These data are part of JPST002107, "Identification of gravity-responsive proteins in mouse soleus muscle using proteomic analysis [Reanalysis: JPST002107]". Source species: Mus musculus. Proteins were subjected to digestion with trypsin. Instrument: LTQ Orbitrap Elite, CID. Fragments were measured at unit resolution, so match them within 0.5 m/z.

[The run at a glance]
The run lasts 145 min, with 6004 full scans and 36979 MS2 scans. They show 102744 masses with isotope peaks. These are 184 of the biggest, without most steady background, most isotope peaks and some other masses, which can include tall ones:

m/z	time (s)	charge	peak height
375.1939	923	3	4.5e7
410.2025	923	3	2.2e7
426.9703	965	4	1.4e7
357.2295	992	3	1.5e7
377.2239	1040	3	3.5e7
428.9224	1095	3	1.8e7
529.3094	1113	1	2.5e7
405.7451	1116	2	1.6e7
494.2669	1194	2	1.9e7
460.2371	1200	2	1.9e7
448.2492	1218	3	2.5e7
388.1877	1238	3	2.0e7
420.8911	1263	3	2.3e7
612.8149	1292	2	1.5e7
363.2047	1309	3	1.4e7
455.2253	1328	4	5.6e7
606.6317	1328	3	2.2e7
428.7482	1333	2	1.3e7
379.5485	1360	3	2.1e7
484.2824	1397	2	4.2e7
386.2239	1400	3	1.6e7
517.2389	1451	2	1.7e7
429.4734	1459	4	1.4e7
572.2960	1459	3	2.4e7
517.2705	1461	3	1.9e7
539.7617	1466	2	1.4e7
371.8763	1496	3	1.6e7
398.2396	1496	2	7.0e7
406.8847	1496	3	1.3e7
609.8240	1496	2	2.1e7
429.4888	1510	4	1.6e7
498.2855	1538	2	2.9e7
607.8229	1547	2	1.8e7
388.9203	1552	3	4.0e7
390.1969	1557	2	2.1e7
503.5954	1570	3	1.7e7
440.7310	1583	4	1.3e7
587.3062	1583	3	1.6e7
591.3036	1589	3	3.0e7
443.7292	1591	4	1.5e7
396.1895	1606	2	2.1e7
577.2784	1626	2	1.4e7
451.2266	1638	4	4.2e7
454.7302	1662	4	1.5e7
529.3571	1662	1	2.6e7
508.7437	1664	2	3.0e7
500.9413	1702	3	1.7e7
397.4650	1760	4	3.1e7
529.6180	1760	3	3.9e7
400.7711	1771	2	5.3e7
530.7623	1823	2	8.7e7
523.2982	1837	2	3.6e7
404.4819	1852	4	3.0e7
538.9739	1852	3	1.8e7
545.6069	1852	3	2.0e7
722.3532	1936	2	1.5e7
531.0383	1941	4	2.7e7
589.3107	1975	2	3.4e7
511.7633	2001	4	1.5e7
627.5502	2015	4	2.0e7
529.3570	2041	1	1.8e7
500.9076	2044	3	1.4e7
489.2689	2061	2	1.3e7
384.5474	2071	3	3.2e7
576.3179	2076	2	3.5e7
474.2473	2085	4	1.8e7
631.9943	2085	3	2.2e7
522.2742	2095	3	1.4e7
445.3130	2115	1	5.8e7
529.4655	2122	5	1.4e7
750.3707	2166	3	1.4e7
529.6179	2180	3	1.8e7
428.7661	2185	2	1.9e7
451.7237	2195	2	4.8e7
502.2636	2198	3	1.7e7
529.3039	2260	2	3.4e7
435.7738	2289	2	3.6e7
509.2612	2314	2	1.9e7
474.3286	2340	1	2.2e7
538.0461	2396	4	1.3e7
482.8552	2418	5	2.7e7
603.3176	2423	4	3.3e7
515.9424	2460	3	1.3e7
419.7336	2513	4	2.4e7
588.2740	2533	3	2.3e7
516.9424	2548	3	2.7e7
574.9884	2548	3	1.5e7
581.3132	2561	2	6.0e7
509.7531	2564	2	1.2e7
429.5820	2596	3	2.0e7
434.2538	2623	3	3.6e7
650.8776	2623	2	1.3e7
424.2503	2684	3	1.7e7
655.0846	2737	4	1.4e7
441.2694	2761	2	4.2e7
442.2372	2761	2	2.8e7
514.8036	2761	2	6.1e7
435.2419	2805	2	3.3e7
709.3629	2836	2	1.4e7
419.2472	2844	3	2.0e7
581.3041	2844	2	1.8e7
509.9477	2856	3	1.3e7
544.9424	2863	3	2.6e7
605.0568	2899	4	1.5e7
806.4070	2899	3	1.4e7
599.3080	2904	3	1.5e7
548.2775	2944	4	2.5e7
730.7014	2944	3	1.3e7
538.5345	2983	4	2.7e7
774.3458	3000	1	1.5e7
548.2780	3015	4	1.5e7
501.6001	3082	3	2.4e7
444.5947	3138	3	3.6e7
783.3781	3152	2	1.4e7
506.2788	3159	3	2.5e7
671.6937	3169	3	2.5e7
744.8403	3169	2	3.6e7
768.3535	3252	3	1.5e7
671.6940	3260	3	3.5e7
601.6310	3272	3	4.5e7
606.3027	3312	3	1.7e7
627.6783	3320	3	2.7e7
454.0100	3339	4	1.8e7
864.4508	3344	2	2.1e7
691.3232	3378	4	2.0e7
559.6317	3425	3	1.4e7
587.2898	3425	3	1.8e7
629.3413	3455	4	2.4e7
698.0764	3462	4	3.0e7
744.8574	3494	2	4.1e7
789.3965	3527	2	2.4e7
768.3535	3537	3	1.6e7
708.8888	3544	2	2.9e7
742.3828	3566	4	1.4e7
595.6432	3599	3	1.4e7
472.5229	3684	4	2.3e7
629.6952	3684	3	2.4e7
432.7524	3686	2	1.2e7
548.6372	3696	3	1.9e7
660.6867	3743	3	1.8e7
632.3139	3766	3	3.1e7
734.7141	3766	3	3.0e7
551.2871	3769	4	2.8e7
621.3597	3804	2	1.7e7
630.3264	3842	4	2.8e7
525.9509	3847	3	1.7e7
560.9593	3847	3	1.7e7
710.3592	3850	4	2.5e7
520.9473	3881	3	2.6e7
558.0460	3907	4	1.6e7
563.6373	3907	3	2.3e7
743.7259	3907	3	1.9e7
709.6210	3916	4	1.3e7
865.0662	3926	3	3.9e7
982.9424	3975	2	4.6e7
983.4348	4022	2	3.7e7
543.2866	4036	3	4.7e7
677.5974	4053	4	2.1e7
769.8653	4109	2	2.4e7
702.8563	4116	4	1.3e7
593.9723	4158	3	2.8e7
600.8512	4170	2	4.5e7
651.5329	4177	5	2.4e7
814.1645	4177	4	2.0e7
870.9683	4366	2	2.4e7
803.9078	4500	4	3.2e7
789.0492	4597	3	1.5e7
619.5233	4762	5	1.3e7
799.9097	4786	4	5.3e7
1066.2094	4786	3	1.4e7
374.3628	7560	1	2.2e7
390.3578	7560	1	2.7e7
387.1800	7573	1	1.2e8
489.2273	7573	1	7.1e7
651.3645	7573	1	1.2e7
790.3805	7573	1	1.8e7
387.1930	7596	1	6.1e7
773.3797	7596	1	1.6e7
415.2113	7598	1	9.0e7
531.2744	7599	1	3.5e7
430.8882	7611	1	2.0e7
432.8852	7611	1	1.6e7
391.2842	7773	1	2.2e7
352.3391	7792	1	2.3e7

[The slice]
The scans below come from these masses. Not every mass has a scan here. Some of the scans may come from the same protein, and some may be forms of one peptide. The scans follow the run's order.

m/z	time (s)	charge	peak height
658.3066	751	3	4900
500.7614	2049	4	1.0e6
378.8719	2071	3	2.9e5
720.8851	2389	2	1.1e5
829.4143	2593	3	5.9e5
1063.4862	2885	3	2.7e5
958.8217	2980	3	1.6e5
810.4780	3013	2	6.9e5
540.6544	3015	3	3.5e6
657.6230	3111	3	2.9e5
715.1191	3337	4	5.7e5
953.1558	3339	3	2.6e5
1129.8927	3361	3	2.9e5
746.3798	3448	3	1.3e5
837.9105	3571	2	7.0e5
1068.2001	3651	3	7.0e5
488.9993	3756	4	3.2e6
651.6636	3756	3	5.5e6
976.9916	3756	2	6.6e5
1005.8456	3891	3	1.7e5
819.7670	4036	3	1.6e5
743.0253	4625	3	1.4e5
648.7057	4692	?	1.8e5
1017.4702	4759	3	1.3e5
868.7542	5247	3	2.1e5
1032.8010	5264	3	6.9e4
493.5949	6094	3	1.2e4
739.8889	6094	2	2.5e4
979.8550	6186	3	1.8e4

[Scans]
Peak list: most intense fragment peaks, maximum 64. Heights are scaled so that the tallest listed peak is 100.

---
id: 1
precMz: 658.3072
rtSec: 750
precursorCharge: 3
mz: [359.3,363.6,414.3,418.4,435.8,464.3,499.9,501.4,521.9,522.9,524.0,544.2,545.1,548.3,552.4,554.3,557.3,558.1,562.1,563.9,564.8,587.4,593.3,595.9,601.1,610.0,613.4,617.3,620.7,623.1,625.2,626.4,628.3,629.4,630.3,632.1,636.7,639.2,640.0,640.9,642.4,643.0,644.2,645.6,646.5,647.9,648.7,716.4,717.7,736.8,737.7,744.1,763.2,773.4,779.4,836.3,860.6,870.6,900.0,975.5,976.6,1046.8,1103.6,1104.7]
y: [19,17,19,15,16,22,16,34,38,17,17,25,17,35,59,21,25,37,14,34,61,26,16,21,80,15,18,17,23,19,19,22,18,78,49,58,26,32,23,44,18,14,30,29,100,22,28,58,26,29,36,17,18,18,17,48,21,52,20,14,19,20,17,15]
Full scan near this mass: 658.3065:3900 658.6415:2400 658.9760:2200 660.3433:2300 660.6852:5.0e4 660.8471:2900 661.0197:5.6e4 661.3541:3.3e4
Sequence: no peptide assigned

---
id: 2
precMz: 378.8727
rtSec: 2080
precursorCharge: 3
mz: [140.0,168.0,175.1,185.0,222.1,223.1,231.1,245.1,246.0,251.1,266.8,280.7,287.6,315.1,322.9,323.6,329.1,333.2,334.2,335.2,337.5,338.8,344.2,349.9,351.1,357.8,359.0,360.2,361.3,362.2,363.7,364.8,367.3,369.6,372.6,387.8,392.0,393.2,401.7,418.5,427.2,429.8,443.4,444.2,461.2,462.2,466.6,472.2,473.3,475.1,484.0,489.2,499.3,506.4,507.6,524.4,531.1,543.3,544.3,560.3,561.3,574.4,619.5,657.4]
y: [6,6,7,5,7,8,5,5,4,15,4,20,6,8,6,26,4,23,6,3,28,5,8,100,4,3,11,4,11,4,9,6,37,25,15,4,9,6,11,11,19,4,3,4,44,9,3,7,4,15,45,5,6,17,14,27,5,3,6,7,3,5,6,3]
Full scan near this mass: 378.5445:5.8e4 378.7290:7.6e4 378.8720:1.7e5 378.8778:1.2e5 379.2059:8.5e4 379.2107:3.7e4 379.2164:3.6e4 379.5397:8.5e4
Sequence: MVTEGRKGTR
Confidence: moderate, 65%
Other contenders: something unlisted [very low, 35%]
From: Zinc finger (CCCH type), RNA binding motif and serine/arginine rich 2 (Zrsr2, Q8BG24), if the peptide is right
Peak identities:
| m/z | ion |
|---|---|
| 175.1 | y1 |
| 333.2 | y3 |
| 337.5 | b6^2 or y6^2 |
| 401.7 | b7^2 |
| 461.2 | y4 or b4 |

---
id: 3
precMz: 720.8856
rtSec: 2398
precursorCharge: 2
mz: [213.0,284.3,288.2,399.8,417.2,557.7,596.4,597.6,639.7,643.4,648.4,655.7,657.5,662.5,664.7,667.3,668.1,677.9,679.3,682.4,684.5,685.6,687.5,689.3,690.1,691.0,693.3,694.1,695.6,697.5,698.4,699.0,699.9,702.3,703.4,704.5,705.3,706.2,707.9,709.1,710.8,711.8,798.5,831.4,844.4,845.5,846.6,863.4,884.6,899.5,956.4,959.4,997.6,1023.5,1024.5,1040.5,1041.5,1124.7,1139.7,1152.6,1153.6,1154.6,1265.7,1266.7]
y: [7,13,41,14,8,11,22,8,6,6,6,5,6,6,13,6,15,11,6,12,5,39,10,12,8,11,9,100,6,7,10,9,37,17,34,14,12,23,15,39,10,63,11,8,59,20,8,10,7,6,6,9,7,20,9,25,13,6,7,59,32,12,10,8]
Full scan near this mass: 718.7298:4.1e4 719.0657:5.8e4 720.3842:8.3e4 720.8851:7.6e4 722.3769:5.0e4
Sequence: unidentified

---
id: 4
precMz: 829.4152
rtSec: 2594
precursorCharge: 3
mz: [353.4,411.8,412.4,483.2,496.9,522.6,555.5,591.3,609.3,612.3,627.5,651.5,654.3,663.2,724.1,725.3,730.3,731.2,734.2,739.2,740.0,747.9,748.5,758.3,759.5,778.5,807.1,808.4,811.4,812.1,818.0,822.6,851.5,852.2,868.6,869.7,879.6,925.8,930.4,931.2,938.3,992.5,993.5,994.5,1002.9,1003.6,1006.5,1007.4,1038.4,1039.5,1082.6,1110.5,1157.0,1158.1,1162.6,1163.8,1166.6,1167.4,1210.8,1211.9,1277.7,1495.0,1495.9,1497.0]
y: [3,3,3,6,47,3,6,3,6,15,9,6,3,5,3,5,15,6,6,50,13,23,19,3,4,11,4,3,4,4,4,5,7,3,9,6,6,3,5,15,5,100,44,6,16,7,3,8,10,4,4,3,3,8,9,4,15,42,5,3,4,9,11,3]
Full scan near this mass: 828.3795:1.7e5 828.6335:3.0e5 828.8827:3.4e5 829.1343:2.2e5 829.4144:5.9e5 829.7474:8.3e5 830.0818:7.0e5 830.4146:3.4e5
Sequence: GPP[+15.9949]GSAGSP[+15.9949]GKDGLNGLP[+15.9949]GPIGPP[+15.9949]GP[+15.9949]R
Confidence: very low, 35%
Other contenders: GPP[+15.9949]GSAGSP[+15.9949]GKDGLNGLP[+15.9949]GPIGP[+15.9949]P[+15.9949]GPR [very low, 35%]; something unlisted [very low, 30%]
The fragments leave the site open.
From: Collagen alpha-1(I) chain (Col1a1, P11087), if the peptide is right
Peak identities for the leading candidate:
| m/z | ion |
|---|---|
| 411.8 | y8^2 |
| 483.2 | b6 |
| 496.9 | y10^2 |
| 555.5 | y5 |
| 609.3 | b8-H2O |
| 612.3 | y6 |
| 724.1 | y15^2 |
| 725.3 | y7 |
| 739.2 | b17-H2O^2 |
| 747.9 | b17^2 |
| 992.5 | y10 |
| 993.5 | y10 isotope |
| 1002.9 | y21^2 |
| 1038.4 | y22^2 |
| 1162.6 | y12 |
| 1163.8 | y12 isotope |
| 1166.6 | y25^2 |

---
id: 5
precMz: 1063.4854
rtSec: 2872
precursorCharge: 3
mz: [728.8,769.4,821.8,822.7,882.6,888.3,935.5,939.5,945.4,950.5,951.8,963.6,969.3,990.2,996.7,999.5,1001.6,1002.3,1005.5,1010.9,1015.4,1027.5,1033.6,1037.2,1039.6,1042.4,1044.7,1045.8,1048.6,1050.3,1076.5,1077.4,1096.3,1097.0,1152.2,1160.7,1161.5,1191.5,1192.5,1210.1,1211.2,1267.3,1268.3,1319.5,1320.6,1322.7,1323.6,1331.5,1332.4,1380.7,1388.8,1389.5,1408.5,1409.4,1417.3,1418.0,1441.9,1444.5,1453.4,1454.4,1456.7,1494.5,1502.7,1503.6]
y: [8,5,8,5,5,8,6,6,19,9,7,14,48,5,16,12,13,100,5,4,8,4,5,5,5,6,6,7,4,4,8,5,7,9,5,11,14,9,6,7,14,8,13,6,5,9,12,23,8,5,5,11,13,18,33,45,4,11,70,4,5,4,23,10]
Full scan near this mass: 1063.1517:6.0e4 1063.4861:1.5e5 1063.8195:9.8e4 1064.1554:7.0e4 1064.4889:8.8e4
Sequence: AIVAGDQN[+0.9840]VEYKGTVWHKDC[+57.0215]FTC[+57.0215]SNC[+57.0215]K
Confidence: low, 60%
Other contenders: AIVAGDQ[+0.9840]NVEYKGTVWHKDC[+57.0215]FTC[+57.0215]SNC[+57.0215]K [very low, 35%]
The fragments leave the site open.
From: Four and a half LIM domains protein 1 (Fhl1, P97447)
Peak identities for the leading candidate:
| m/z | ion |
|---|---|
| 769.4 | y6 |
| 888.3 | y21^3 |
| 935.5 | b17^2 |
| 950.5 | y15^2 |
| 969.3 | y24^3 |
| 999.5 | b18^2 |
| 1002.3 | y25^3 |
| 1076.5 | y8 |
| 1077.4 | y8 isotope |
| 1096.3 | y17^2 |
| 1160.7 | y18^2 |
| 1161.5 | b11 |
| 1191.5 | y9 |
| 1192.5 | y9 isotope |
| 1210.1 | y19^2 |
| 1319.5 | y10 |
| 1320.6 | y10 isotope |
| 1322.7 | y21-H2O^2 |
| 1331.5 | y21^2 |
| 1389.5 | y22^2 |
| 1418.0 | y23^2 |
| 1453.4 | y24^2 |
| 1456.7 | y11 |
| 1502.7 | y25^2 |

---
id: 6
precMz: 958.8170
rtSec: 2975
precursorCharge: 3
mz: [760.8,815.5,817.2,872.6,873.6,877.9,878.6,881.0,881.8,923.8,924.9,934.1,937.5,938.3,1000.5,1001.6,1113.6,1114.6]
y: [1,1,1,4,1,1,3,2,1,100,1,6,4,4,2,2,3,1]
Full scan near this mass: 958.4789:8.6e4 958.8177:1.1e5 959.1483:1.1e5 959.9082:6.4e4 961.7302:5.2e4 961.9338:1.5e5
Sequence: AGIPKEEVKEVYM[+15.9949]GNVIQGGEGQAPTR as its M+1 isotope
Confidence: very low, 35%
Other contenders: AGIPKEEVKEVYM[+15.9949]GNVIQ[+0.9840]GGEGQAPTR [very low, 10%]; AGIPKEEVKEVYM[+15.9949]GN[+0.9840]VIQGGEGQAPTR [very low, 5%]; something unlisted [low, 50%]
From: Acetyl-CoA acetyltransferase, mitochondrial (Acat1, Q8QZT1), if the peptide is right
Peak identities for the leading candidate:
| m/z | ion |
|---|---|
| 881.0 | b16^2 |
| 937.5 | b17^2 |
| 1000.5 | y10 |
| 1113.6 | y11 |
| 1114.6 | y11 isotope |

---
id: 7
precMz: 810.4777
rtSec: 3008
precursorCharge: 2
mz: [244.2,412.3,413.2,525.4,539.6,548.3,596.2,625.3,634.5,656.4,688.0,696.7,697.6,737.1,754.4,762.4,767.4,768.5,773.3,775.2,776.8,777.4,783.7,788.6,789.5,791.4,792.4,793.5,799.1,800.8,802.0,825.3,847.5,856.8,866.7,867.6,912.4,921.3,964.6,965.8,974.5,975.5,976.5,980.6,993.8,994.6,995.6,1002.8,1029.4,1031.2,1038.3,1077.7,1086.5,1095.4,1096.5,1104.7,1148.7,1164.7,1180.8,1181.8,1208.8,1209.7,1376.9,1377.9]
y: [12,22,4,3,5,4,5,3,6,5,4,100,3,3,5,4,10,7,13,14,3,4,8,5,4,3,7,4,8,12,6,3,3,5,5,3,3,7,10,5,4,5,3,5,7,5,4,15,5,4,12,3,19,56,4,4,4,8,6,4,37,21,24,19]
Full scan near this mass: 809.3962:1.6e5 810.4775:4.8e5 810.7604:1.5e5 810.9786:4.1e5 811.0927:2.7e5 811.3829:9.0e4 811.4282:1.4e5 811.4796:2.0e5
Sequence: LDVTARPIQTLPAPK
Confidence: very high, 99%
From: Myotilin (Myot, Q9JIF9)
Peak identities:
| m/z | ion |
|---|---|
| 244.2 | y2 |
| 412.3 | y4 |
| 413.2 | y4 isotope |
| 525.4 | y5 |
| 656.4 | b6 |
| 696.7 | y13^2 |
| 866.7 | b8 |
| 964.6 | y9 |
| 965.8 | y9 isotope |
| 994.6 | b9 |
| 995.6 | b9 isotope |
| 1077.7 | b10-H2O |
| 1180.8 | a11 |
| 1208.8 | b11 |
| 1209.7 | b11 isotope |
| 1376.9 | b13 |
| 1377.9 | b13 isotope |

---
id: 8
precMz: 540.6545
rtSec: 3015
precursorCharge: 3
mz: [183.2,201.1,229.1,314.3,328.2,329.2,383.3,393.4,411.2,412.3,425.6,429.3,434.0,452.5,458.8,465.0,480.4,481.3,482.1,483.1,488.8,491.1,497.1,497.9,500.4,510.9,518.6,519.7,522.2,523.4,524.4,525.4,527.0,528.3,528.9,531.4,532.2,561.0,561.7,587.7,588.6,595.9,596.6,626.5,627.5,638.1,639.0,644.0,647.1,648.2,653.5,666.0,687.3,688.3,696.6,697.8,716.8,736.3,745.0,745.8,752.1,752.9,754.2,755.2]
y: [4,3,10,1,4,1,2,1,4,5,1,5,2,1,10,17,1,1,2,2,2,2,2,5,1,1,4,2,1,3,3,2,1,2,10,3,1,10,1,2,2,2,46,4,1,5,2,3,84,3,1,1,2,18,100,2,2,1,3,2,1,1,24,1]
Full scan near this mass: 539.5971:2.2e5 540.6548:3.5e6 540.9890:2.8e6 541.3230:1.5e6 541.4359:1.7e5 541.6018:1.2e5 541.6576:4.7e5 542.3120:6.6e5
Sequence: LDVTARPIQTLPAPK
Confidence: very high, 99%
From: Myotilin (Myot, Q9JIF9)
Peak identities:
| m/z | ion |
|---|---|
| 201.1 | a2 |
| 229.1 | b2 |
| 328.2 | b3 |
| 411.2 | b4-H2O |
| 412.3 | y4 |
| 429.3 | b4 |
| 434.0 | b8^2 |
| 458.8 | y13-H2O^3 |
| 465.0 | y13^3 |
| 483.1 | y9^2 |
| 497.9 | b9^2 |
| 561.0 | y10^2 |
| 596.6 | y11^2 |
| 626.5 | y6 |
| 627.5 | y6 isotope |
| 647.1 | y12^2 |
| 696.6 | y13^2 |
| 754.2 | y14^2 |

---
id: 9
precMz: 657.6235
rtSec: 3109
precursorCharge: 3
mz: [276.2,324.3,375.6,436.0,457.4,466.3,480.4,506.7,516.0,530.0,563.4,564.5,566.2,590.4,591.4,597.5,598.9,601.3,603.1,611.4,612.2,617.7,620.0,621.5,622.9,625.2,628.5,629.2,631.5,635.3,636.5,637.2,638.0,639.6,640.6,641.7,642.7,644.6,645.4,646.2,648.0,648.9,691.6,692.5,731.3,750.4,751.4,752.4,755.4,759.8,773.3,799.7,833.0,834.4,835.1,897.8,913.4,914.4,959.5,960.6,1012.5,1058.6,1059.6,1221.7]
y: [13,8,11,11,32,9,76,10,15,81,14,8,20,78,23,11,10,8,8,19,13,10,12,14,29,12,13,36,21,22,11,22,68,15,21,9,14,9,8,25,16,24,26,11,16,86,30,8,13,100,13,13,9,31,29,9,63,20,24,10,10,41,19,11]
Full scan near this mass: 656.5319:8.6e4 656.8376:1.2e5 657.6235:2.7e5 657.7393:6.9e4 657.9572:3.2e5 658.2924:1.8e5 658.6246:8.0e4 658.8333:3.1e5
Sequence: [+57.0215]-FVFHNEQVYC[+57.0215]PDC[+57.0215]AK
Confidence: low, 40%
Other contenders: FVFH[+57.0215]NEQVYC[+57.0215]PDC[+57.0215]AK [very low, 15%]; FVFHNE[+57.0215]QVYC[+57.0215]PDC[+57.0215]AK [very low, 5%]; something unlisted [low, 40%]
The fragments leave the site open.
From: Four and a half LIM domains protein 1 (Fhl1, P97447), if the peptide is right
Peak identities for the leading candidate:
| m/z | ion |
|---|---|
| 276.2 | a2 |
| 457.4 | y7^2 |
| 480.4 | b7^2 |
| 506.7 | y8^2 |
| 530.0 | b8^2 |
| 590.4 | y5 |
| 591.4 | y5 isotope |
| 611.4 | b9^2 |
| 635.3 | y10^2 |
| 691.6 | b10^2 |
| 750.4 | y6 |
| 751.4 | y6 isotope |
| 834.4 | y13^2 |
| 913.4 | y7 |
| 914.4 | y7 isotope |
| 959.5 | b7 |
| 960.6 | b7 isotope |
| 1012.5 | y8 |
| 1058.6 | b8 |
| 1059.6 | b8 isotope |
| 1221.7 | b9 |

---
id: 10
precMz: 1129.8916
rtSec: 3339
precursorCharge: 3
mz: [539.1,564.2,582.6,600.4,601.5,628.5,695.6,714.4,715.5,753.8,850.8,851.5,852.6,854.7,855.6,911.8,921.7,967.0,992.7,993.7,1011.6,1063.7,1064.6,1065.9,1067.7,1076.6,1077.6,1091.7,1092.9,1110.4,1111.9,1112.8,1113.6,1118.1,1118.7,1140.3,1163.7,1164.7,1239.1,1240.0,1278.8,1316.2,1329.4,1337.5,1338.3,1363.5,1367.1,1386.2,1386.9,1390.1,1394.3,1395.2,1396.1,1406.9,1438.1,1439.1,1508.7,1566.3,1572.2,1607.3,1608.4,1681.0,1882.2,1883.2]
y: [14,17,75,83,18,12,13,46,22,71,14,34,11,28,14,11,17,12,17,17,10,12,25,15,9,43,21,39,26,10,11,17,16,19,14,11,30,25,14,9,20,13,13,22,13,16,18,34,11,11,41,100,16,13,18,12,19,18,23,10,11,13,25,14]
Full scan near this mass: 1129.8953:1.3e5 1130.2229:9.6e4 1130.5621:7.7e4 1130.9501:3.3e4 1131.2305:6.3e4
Sequence: RLLGPQNAAAVFQAQN[+0.9840]SDVQDSPQHNPEQAR
Confidence: low, 60%
Other contenders: RLLGPQNAAAVFQAQNSDVQ[+0.9840]DSPQHNPEQAR [very low, 15%]; RLLGPQNAAAVFQAQNSDVQDSPQHNPEQAR as its M+1 isotope [very low, 5%]; RLLGPQNAAAVFQAQ[+0.9840]NSDVQDSPQHNPEQAR [very low, 5%]
From: Myotilin (Myot, Q9JIF9)
Peak identities for the leading candidate:
| m/z | ion |
|---|---|
| 539.1 | y9^2 |
| 582.6 | y10^2 |
| 600.4 | y5 |
| 601.5 | y5 isotope |
| 714.4 | y6 |
| 715.5 | y6 isotope |
| 753.8 | y13^2 |
| 851.5 | y7 |
| 852.6 | y7 isotope |
| 854.7 | y15^2 |
| 921.7 | b9 |
| 967.0 | y17-H2O^2 |
| 992.7 | b10 |
| 1011.6 | y18^2 |
| 1076.6 | y9 |
| 1077.6 | y9 isotope |
| 1091.7 | b11 |
| 1092.9 | b11 isotope |
| 1140.3 | y20-H2O^2 |
| 1163.7 | y10 |
| 1164.7 | y10 isotope |
| 1278.8 | y11 |
| 1395.2 | b26^2 |
| 1572.2 | b29^2 |
| 1607.3 | b30^2 or y30-H2O^2 |
| 1681.0 | b16 |

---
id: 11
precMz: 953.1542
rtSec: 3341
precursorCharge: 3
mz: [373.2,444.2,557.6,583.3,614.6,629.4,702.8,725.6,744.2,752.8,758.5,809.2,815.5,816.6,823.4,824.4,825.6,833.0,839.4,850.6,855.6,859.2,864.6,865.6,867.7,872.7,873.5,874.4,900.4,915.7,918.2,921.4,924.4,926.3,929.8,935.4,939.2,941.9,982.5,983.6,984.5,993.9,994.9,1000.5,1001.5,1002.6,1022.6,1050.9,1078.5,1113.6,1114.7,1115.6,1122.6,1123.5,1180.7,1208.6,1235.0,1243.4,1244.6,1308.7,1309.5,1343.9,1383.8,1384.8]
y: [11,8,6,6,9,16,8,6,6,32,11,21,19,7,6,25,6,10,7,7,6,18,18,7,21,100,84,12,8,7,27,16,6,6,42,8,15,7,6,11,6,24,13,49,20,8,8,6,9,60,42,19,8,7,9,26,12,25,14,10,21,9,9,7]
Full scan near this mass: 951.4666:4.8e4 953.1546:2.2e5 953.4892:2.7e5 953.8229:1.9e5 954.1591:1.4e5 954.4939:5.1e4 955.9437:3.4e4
Sequence: AGIPKEEVKEVYMGNVIQGGEGQAPTR
Confidence: very high, 99%
From: Acetyl-CoA acetyltransferase, mitochondrial (Acat1, Q8QZT1)
Peak identities:
| m/z | ion |
|---|---|
| 373.2 | y3 |
| 444.2 | y4 |
| 629.4 | y6 |
| 758.5 | y7 |
| 815.5 | y8 |
| 816.6 | y8 isotope |
| 824.4 | b8 |
| 839.4 | y16^2 |
| 929.8 | b17^2 or y26^3 |
| 982.5 | y10-H2O |
| 983.6 | y10-NH3 |
| 984.5 | y10-NH3 isotope |
| 993.9 | b18^2 |
| 1000.5 | y10 |
| 1001.5 | y10 isotope |
| 1113.6 | y11 |
| 1114.7 | y11 isotope |
| 1122.6 | y21-H2O^2 |
| 1180.7 | b11 |
| 1243.4 | b24^2 |
| 1308.7 | y24^2 or y13-H2O |
| 1343.9 | b12 |
| 1383.8 | y14 |

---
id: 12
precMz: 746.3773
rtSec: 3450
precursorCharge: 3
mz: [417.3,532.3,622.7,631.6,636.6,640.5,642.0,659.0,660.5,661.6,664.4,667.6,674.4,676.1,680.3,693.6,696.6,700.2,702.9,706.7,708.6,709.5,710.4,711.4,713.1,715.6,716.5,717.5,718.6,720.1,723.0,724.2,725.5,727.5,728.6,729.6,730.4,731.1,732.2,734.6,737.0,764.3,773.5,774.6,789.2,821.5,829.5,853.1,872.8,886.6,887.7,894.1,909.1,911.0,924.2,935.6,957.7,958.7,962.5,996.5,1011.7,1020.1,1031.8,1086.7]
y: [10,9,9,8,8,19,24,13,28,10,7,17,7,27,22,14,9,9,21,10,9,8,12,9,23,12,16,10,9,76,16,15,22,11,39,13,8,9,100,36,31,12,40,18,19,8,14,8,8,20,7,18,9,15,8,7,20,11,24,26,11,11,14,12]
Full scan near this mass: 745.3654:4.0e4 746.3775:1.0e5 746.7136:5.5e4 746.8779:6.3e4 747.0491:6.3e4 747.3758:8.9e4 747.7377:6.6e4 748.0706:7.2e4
Sequence: TPDHEIQGSK[+58.0055]EALIQDLER
Confidence: moderate, 75%
Other contenders: something unlisted [very low, 25%]
From: Myotilin (Myot, Q9JIF9), if the peptide is right
Peak identities:
| m/z | ion |
|---|---|
| 417.3 | y3 |
| 532.3 | y4 |
| 660.5 | y5 |
| 661.6 | y5 isotope |
| 693.6 | b6 |
| 773.5 | y6 |
| 774.6 | y6 isotope |
| 821.5 | b7 |
| 829.5 | y14^2 |
| 886.6 | y7 |
| 887.7 | y7 isotope |
| 894.1 | y15^2 |
| 911.0 | b16^2 |
| 957.7 | y8 |
| 958.7 | y8 isotope |
| 1020.1 | y17^2 |
| 1086.7 | y9 |

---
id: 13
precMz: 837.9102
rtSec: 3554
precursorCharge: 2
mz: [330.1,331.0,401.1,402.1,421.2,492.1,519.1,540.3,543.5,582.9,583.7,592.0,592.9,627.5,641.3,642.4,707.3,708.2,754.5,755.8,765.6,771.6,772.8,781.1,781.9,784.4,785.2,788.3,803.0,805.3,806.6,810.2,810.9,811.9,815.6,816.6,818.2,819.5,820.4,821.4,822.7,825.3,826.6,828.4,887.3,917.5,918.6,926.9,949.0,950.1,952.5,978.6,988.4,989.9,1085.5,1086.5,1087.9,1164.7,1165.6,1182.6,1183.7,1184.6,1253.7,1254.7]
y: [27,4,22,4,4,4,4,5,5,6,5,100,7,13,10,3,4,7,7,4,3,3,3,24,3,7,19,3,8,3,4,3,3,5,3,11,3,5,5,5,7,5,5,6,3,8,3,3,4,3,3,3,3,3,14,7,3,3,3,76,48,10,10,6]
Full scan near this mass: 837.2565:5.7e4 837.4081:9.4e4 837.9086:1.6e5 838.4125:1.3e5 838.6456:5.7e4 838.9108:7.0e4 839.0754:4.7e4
Sequence: [+43.0058]-AFC[+57.0215]APPAYLTHQQK
Confidence: high, 85%
Other contenders: something unlisted [very low, 15%]
From: NADH dehydrogenase [ubiquinone] 1 beta subcomplex subunit 9 (Ndufb9, Q9CQJ8)
Peak identities:
| m/z | ion |
|---|---|
| 540.3 | y4 |
| 592.0 | y10^2 |
| 627.5 | y11^2 |
| 641.3 | y5 |
| 642.4 | y5 isotope |
| 707.3 | y12^2 |
| 754.5 | y6 |
| 781.1 | y13^2 |
| 917.5 | y7 |
| 918.6 | y7 isotope |
| 1085.5 | y9 |
| 1086.5 | y9 isotope |
| 1164.7 | y10-H2O |
| 1165.6 | y10-NH3 |
| 1182.6 | y10 |
| 1183.7 | y10 isotope |
| 1253.7 | y11 |

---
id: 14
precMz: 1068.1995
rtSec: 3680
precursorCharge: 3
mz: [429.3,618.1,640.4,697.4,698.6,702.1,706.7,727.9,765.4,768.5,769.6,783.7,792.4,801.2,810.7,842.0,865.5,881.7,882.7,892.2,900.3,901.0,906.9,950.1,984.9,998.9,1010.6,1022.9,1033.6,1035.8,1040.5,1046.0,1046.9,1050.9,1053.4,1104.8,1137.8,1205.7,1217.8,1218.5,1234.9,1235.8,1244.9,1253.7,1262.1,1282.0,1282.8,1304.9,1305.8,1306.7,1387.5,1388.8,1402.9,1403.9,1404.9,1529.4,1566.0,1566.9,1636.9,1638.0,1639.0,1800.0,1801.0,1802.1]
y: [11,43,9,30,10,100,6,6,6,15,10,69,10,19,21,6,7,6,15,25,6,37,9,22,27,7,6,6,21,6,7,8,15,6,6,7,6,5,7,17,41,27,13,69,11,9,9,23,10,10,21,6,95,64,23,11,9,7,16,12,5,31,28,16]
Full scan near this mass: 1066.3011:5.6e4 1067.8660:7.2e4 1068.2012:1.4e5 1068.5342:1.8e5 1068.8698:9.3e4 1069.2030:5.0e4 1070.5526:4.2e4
Sequence: FSASSTVSSHITVSSSAYPAPQQ[+0.9840]LAGPNPGQK
Confidence: low, 40%
Other contenders: FSASSTVSSHITVSSSAYPAPQ[+0.9840]QLAGPNPGQK [very low, 5%]; something unlisted [low, 55%]
The fragments leave the site open.
From: Myotilin (Myot, Q9JIF9), if the peptide is right
Peak identities for the leading candidate:
| m/z | ion |
|---|---|
| 429.3 | y4 |
| 640.4 | y6 |
| 697.4 | y7 |
| 698.6 | y7 isotope |
| 768.5 | y8 |
| 783.7 | b16^2 |
| 842.0 | y25^3 |
| 881.7 | y9 |
| 906.9 | y18^2 |
| 950.1 | y19^2 |
| 984.9 | b20^2 |
| 1010.6 | y10 |
| 1104.8 | b11 |
| 1205.7 | b12 |
| 1217.8 | y12-H2O |
| 1218.5 | b24^2 |
| 1244.9 | b25-H2O^2 |
| 1253.7 | b25^2 |
| 1262.1 | y25^2 |
| 1304.9 | b13 |
| 1305.8 | b13 isotope |
| 1306.7 | y13 |
| 1403.9 | y14 |
| 1404.9 | y14 isotope |
| 1566.0 | b16 |
| 1636.9 | b17 |
| 1800.0 | b18 |
| 1801.0 | b18 isotope |

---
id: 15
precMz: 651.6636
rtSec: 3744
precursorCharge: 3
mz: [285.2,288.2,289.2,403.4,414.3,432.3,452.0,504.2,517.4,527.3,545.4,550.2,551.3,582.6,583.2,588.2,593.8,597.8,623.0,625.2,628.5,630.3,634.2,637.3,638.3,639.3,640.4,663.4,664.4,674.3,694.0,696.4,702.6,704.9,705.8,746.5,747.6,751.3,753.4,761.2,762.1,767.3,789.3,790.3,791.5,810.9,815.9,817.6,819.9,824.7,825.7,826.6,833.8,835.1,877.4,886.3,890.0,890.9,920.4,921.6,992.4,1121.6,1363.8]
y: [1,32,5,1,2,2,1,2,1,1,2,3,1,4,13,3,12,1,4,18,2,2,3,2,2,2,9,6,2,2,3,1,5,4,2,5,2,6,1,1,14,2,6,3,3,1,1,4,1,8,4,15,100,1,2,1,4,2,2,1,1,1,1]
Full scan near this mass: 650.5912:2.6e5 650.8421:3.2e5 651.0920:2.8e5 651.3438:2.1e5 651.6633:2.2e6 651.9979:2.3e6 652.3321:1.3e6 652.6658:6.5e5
Sequence: SSKELEDMNQKLFDLR
Confidence: very high, 99%
From: Troponin I, fast skeletal muscle (Tnni2, P13412)
Peak identities:
| m/z | ion |
|---|---|
| 288.2 | y2 |
| 432.3 | b4 |
| 545.4 | b5 |
| 550.2 | y4 |
| 551.3 | y4 isotope |
| 583.2 | y9^2 |
| 593.8 | y14^3 or b15^3 |
| 623.0 | y15^3 |
| 640.4 | y10^2 |
| 663.4 | y5 |
| 664.4 | y5 isotope |
| 674.3 | b6 |
| 702.6 | b12^2 |
| 704.9 | y11^2 |
| 789.3 | b7 |
| 790.3 | b7 isotope |
| 791.5 | y6 |
| 824.7 | b14-H2O^2 |
| 833.8 | b14^2 |
| 920.4 | b8 |

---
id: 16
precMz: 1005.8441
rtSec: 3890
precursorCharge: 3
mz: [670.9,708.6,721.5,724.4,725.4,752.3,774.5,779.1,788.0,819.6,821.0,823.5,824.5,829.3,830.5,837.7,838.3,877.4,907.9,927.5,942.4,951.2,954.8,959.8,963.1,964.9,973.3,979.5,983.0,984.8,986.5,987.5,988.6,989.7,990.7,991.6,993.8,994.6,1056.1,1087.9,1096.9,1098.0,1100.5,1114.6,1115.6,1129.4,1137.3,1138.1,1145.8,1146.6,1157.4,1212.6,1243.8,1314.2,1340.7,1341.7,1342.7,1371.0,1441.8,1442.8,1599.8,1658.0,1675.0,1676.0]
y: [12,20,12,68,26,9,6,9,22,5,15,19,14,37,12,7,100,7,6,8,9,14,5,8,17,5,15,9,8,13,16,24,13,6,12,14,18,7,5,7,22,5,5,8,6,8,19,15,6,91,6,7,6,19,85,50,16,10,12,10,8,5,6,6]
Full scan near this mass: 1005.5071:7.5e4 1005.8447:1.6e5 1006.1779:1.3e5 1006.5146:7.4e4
Sequence: KFIWTNHKFN[+0.9840]VSATPEQYVPYSTTR
Confidence: low, 55%
Other contenders: KFIWTN[+0.9840]HKFNVSATPEQYVPYSTTR [very low, 30%]; something unlisted [very low, 15%]
The fragments leave the site open.
From: NADH dehydrogenase [ubiquinone] 1 alpha subcomplex subunit 12 (Ndufa12, Q7TMF3)
Peak identities for the leading candidate:
| m/z | ion |
|---|---|
| 670.9 | y11^2 |
| 721.5 | y12^2 |
| 724.4 | y6 |
| 725.4 | y6 isotope |
| 752.3 | b12^2 |
| 779.1 | b13-H2O^2 |
| 788.0 | b13^2 |
| 823.5 | y7 |
| 838.3 | b14^2 |
| 927.5 | b7 |
| 986.5 | y8 |
| 1096.9 | b18^2 |
| 1114.6 | y9 |
| 1115.6 | y9 isotope |
| 1146.6 | b19^2 |
| 1243.8 | y10 |
| 1314.2 | y22^2 |
| 1340.7 | y11 |
| 1341.7 | y11 isotope |
| 1371.0 | y23^2 or b23^2 |
| 1441.8 | y12 |
| 1442.8 | y12 isotope |
| 1599.8 | y14 |
| 1658.0 | b14-H2O |
| 1676.0 | b14 |

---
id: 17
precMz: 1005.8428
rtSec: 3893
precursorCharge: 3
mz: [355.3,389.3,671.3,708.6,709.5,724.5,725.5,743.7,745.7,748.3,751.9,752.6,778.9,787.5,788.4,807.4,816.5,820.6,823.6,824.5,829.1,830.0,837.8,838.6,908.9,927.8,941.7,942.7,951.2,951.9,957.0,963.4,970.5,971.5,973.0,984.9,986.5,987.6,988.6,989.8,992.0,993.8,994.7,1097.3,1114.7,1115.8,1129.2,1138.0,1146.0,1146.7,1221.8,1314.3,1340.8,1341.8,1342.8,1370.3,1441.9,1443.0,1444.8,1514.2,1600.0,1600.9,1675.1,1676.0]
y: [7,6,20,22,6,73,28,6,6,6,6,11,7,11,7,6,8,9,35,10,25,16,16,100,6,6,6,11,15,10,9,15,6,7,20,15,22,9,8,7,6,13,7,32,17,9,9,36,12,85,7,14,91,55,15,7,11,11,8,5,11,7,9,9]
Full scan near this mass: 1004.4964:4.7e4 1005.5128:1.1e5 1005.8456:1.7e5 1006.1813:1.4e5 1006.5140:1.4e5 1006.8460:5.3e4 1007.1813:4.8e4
Sequence: KFIWTNHKFNVSATPEQ[+0.9840]YVPYSTTR
Confidence: low, 55%
Other contenders: KFIWTNHKFNVSATPEQYVPYSTTR as its M+1 isotope [very low, 10%]; KFIWTNHKFN[+0.9840]VSATPEQYVPYSTTR [very low, 5%]; KFIWTN[+0.9840]HKFNVSATPEQYVPYSTTR [very low, 5%]; something unlisted [very low, 25%]
From: NADH dehydrogenase [ubiquinone] 1 alpha subcomplex subunit 12 (Ndufa12, Q7TMF3), if the peptide is right
Peak identities for the leading candidate:
| m/z | ion |
|---|---|
| 389.3 | b3 |
| 708.6 | b11^2 |
| 724.5 | y6 |
| 725.5 | y6 isotope |
| 751.9 | b12^2 |
| 787.5 | b13^2 |
| 823.6 | y7 |
| 824.5 | y7 isotope |
| 829.1 | b14-H2O^2 |
| 837.8 | b14^2 |
| 927.8 | b7 |
| 951.2 | b16^2 |
| 963.4 | y24^3 |
| 986.5 | y8 |
| 987.6 | y8 isotope |
| 1097.3 | b18^2 |
| 1138.0 | b19-H2O^2 |
| 1146.7 | b19^2 |
| 1314.3 | y22^2 |
| 1675.1 | b14 |
| 1676.0 | b14 isotope |

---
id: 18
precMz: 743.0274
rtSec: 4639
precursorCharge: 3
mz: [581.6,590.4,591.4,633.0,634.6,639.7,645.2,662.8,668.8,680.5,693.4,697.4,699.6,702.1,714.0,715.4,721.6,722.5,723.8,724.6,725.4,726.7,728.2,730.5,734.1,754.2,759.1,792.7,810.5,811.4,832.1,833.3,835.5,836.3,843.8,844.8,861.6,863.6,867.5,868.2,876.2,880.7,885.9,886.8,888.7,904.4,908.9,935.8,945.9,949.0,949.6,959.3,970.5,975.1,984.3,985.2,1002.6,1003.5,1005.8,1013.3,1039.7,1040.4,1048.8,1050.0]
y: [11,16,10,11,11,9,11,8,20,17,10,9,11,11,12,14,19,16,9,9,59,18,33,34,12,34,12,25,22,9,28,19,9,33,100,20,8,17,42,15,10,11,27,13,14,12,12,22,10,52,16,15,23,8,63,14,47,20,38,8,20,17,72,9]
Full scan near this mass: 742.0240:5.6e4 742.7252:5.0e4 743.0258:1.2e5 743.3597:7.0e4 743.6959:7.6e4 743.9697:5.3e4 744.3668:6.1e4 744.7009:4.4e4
Sequence: SN[+0.9840]GAYNIFANDRESIENLAK
Confidence: high, 90%
From: Nidogen-1 (Nid1, P10493)
Peak identities:
| m/z | ion |
|---|---|
| 662.8 | b12^2 |
| 680.5 | y12^2 |
| 754.2 | y13^2 |
| 810.5 | y14^2 |
| 867.5 | y15^2 |
| 949.0 | y16^2 or b17^2 |
| 984.3 | y17^2 |
| 1005.8 | b18^2 |
| 1013.3 | y18^2 |

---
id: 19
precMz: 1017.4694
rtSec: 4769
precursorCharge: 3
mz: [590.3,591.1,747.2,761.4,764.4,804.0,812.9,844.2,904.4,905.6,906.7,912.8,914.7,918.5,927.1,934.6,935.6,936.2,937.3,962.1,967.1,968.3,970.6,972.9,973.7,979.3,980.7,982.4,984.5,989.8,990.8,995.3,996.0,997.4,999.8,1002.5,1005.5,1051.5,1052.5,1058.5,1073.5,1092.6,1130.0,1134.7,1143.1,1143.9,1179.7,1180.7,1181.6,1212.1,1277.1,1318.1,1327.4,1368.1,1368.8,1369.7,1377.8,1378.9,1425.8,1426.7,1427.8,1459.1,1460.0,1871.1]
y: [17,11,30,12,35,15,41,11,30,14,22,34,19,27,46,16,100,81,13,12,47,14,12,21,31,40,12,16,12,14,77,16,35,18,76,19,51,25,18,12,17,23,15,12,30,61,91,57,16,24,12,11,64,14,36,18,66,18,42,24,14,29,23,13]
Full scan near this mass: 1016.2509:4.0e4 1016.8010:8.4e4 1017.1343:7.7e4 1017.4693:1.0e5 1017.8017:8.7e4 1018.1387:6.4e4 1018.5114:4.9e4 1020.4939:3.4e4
Sequence: HTGDDRKTPSESNSPSSSSLSTLSDSANGK as its M+1 isotope
Confidence: low, 55%
Other contenders: something unlisted [low, 45%]
From: Zinc finger protein 827 (Znf827, Q505G8), if the peptide is right
Peak identities:
| m/z | ion |
|---|---|
| 590.3 | y12^2 |
| 804.0 | y17-H2O^2 |
| 812.9 | y17^2 |
| 927.1 | b18-H2O^2 |
| 936.2 | b18^2 |
| 970.6 | b19-H2O^2 |
| 979.3 | y10 or b19^2 |
| 980.7 | a9 |
| 1092.6 | y11 |
| 1130.0 | b22^2 |
| 1179.7 | y12 |
| 1180.7 | y12 isotope |
| 1377.8 | y27^2 |
| 1425.8 | b13 |
| 1426.7 | b13 isotope |
| 1871.1 | b18 |

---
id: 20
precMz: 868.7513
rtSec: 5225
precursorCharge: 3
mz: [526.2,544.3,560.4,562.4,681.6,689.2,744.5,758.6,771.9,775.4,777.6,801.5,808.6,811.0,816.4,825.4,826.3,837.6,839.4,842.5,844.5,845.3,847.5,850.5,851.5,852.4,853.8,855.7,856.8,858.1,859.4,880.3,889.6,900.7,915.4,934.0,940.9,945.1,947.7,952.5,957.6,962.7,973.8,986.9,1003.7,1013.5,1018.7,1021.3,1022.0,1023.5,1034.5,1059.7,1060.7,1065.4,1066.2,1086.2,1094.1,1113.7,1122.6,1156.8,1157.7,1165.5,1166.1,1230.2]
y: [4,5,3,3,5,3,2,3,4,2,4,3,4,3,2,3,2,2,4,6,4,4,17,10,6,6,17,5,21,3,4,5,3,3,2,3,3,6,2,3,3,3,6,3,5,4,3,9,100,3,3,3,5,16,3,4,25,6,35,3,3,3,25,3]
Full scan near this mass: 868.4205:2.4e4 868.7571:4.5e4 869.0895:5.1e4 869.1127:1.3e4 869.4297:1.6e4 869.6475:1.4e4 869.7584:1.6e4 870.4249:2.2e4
Sequence: SGESGGSPGEASILDELKTDLQ[+0.9840]GEAR
Confidence: very low, 25%
Other contenders: something unlisted [moderate, 75%]
From: Smoothelin-like protein 1 (Smtnl1, Q99LM3), if the peptide is right
Peak identities:
| m/z | ion |
|---|---|
| 562.4 | b7 |
| 1022.0 | y19^2 |
| 1065.4 | y20^2 |
| 1094.1 | y21^2 |
| 1122.6 | y22^2 |
| 1166.1 | y23^2 |

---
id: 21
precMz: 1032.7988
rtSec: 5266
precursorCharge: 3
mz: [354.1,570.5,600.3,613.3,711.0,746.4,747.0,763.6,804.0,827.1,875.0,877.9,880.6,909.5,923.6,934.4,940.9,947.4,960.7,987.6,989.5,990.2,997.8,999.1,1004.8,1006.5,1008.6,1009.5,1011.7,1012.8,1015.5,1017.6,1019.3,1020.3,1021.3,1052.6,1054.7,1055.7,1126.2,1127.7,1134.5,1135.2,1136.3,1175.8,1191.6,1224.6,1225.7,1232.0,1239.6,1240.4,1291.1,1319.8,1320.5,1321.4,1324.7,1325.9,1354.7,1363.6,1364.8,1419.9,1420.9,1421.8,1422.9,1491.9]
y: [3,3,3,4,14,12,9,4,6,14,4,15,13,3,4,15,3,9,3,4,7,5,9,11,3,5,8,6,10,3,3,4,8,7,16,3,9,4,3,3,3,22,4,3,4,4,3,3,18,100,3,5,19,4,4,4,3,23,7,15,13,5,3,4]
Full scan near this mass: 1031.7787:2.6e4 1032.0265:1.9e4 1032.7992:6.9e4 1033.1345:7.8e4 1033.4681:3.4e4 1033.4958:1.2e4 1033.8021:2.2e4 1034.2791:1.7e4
Sequence: Q[+0.9840]ELSC[+57.0215]PLC[+57.0215]LQLFDAPVTAEC[+57.0215]GHSFC[+57.0215]R
Confidence: very low, 35%
Other contenders: QELSC[+57.0215]PLC[+57.0215]LQLFDAPVTAEC[+57.0215]GHSFC[+57.0215]R as its M+1 isotope [very low, 35%]; QELSC[+57.0215]PLC[+57.0215]LQ[+0.9840]LFDAPVTAEC[+57.0215]GHSFC[+57.0215]R [very low, 10%]; something unlisted [very low, 20%]
From: Tripartite motif-containing protein 72 (Trim72, Q1XH17), if the peptide is right
Peak identities for the leading candidate:
| m/z | ion |
|---|---|
| 711.0 | y12^2 |
| 746.4 | y13^2 or y6-NH3 |
| 827.1 | y21^3 |
| 987.6 | b17^2 |
| 989.5 | b8 |
| 997.8 | y17^2 |
| 1054.7 | y18^2 |
| 1134.5 | y19^2 |
| 1224.6 | y10 |
| 1225.7 | y10 isotope |
| 1239.6 | y21^2 |
| 1319.8 | y22^2 |
| 1363.6 | y23^2 |
| 1419.9 | y24^2 |

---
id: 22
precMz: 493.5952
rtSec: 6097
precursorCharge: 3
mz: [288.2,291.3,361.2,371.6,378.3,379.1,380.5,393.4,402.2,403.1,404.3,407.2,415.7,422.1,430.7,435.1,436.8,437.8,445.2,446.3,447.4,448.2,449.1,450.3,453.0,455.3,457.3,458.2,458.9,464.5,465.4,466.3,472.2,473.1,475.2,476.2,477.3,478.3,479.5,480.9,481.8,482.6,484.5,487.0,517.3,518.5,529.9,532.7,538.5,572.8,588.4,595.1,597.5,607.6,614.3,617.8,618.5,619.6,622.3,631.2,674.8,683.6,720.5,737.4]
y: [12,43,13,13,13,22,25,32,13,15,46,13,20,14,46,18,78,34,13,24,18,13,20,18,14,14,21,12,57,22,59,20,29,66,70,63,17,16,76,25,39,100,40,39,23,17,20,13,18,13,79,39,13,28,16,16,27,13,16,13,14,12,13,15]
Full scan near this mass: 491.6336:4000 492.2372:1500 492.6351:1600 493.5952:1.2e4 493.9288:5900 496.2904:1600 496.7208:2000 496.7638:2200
Sequence: MSADAMLK[+43.0058]ALLGSK
Confidence: high, 90%
From: Troponin I, fast skeletal muscle (Tnni2, P13412)
Peak identities:
| m/z | ion |
|---|---|
| 380.5 | y7^2 |
| 404.3 | y4 |
| 436.8 | y8^2 |
| 446.3 | b8^2 |
| 481.8 | b9^2 |
| 517.3 | y5 |
| 588.4 | y6 |
| 595.1 | b11^2 |

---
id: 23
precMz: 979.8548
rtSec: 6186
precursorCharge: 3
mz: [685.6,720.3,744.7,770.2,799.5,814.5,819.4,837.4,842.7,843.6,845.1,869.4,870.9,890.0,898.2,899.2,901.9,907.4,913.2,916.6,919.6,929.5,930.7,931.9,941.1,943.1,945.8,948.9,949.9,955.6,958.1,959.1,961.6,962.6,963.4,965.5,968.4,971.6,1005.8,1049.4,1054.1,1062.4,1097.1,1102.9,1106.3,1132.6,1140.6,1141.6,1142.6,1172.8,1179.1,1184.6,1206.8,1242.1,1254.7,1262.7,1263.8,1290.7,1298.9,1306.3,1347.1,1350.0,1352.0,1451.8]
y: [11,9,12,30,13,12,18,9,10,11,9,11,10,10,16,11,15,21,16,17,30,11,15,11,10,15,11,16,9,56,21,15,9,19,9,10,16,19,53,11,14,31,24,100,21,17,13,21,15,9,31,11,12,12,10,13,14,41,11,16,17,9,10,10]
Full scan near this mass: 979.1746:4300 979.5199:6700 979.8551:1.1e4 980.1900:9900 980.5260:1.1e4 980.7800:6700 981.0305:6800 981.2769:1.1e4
Sequence: ISQKDIEQSIKSETSGSFEDALLAIVK as its M+1 isotope
Confidence: moderate, 80%
Other contenders: something unlisted [very low, 20%]
From: Annexin A4 (Anxa4, P97429), if the peptide is right
Peak identities:
| m/z | ion |
|---|---|
| 814.5 | b7 |
| 842.7 | y8 |
| 898.2 | y17^2 or b25^3 |
| 971.6 | y9 |
| 1062.4 | y20^2 |
| 1262.7 | y12 |

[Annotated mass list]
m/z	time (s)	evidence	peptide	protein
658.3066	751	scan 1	not assigned	-
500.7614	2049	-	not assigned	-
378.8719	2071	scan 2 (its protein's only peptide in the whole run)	MVTEGRKGTR (uncertain)	Zrsr2, if the peptide is right (rests on one peptide)
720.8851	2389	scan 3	not assigned	-
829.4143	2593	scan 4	GPP[+15.9949]GSAGSP[+15.9949]GKDGLNGLP[+15.9949]GPIGPP[+15.9949]GP[+15.9949]R (only a guess)	Col1a1, if the peptide is right
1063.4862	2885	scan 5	AIVAGDQN[+0.9840]VEYKGTVWHKDC[+57.0215]FTC[+57.0215]SNC[+57.0215]K (site uncertain)	Fhl1
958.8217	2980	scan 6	AGIPKEEVKEVYM[+15.9949]GNVIQGGEGQAPTR as its M+1 isotope (only a guess)	Acat1, if the peptide is right
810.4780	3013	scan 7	LDVTARPIQTLPAPK	Myot
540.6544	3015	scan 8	LDVTARPIQTLPAPK	Myot
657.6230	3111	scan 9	[+57.0215]-FVFHNEQVYC[+57.0215]PDC[+57.0215]AK (only a guess)	Fhl1, if the peptide is right
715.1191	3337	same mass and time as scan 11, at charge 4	AGIPKEEVKEVYMGNVIQGGEGQAPTR	Acat1
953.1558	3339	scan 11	AGIPKEEVKEVYMGNVIQGGEGQAPTR	Acat1
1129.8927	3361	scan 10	RLLGPQNAAAVFQAQN[+0.9840]SDVQDSPQHNPEQAR (modification uncertain)	Myot
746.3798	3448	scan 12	TPDHEIQGSK[+58.0055]EALIQDLER (uncertain)	Myot, if the peptide is right
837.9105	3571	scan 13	[+43.0058]-AFC[+57.0215]APPAYLTHQQK	Ndufb9
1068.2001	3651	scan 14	FSASSTVSSHITVSSSAYPAPQQ[+0.9840]LAGPNPGQK (only a guess)	Myot, if the peptide is right
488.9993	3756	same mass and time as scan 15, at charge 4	SSKELEDMNQKLFDLR	Tnni2
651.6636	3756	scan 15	SSKELEDMNQKLFDLR	Tnni2
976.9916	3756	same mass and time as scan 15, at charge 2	SSKELEDMNQKLFDLR	Tnni2
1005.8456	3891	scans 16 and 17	KFIWTNHKFN[+0.9840]VSATPEQYVPYSTTR (site uncertain)	Ndufa12
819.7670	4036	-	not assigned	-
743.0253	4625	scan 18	SN[+0.9840]GAYNIFANDRESIENLAK	Nid1
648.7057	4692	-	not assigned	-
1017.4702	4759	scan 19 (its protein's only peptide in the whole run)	HTGDDRKTPSESNSPSSSSLSTLSDSANGK as its M+1 isotope (uncertain)	Znf827, if the peptide is right (rests on one peptide)
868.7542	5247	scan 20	SGESGGSPGEASILDELKTDLQ[+0.9840]GEAR (only a guess)	Smtnl1, if the peptide is right
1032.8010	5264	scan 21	Q[+0.9840]ELSC[+57.0215]PLC[+57.0215]LQLFDAPVTAEC[+57.0215]GHSFC[+57.0215]R (only a guess)	Trim72, if the peptide is right
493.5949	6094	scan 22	MSADAMLK[+43.0058]ALLGSK	Tnni2
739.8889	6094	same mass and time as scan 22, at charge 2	MSADAMLK[+43.0058]ALLGSK	Tnni2
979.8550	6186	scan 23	ISQKDIEQSIKSETSGSFEDALLAIVK as its M+1 isotope (uncertain)	Anxa4, if the peptide is right

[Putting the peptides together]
- Scans 7, 8 and 10: 2 peptides of Myotilin (Myot, Q9JIF9). These scans cover residues 187-217 and 436-450 of its 496 residues. Scans 12 and 14 may belong here too.
- Scans 15 and 22: 2 peptides of Troponin I, fast skeletal muscle (Tnni2, P13412). These scans cover residues 89-104 and 117-130 of its 182 residues.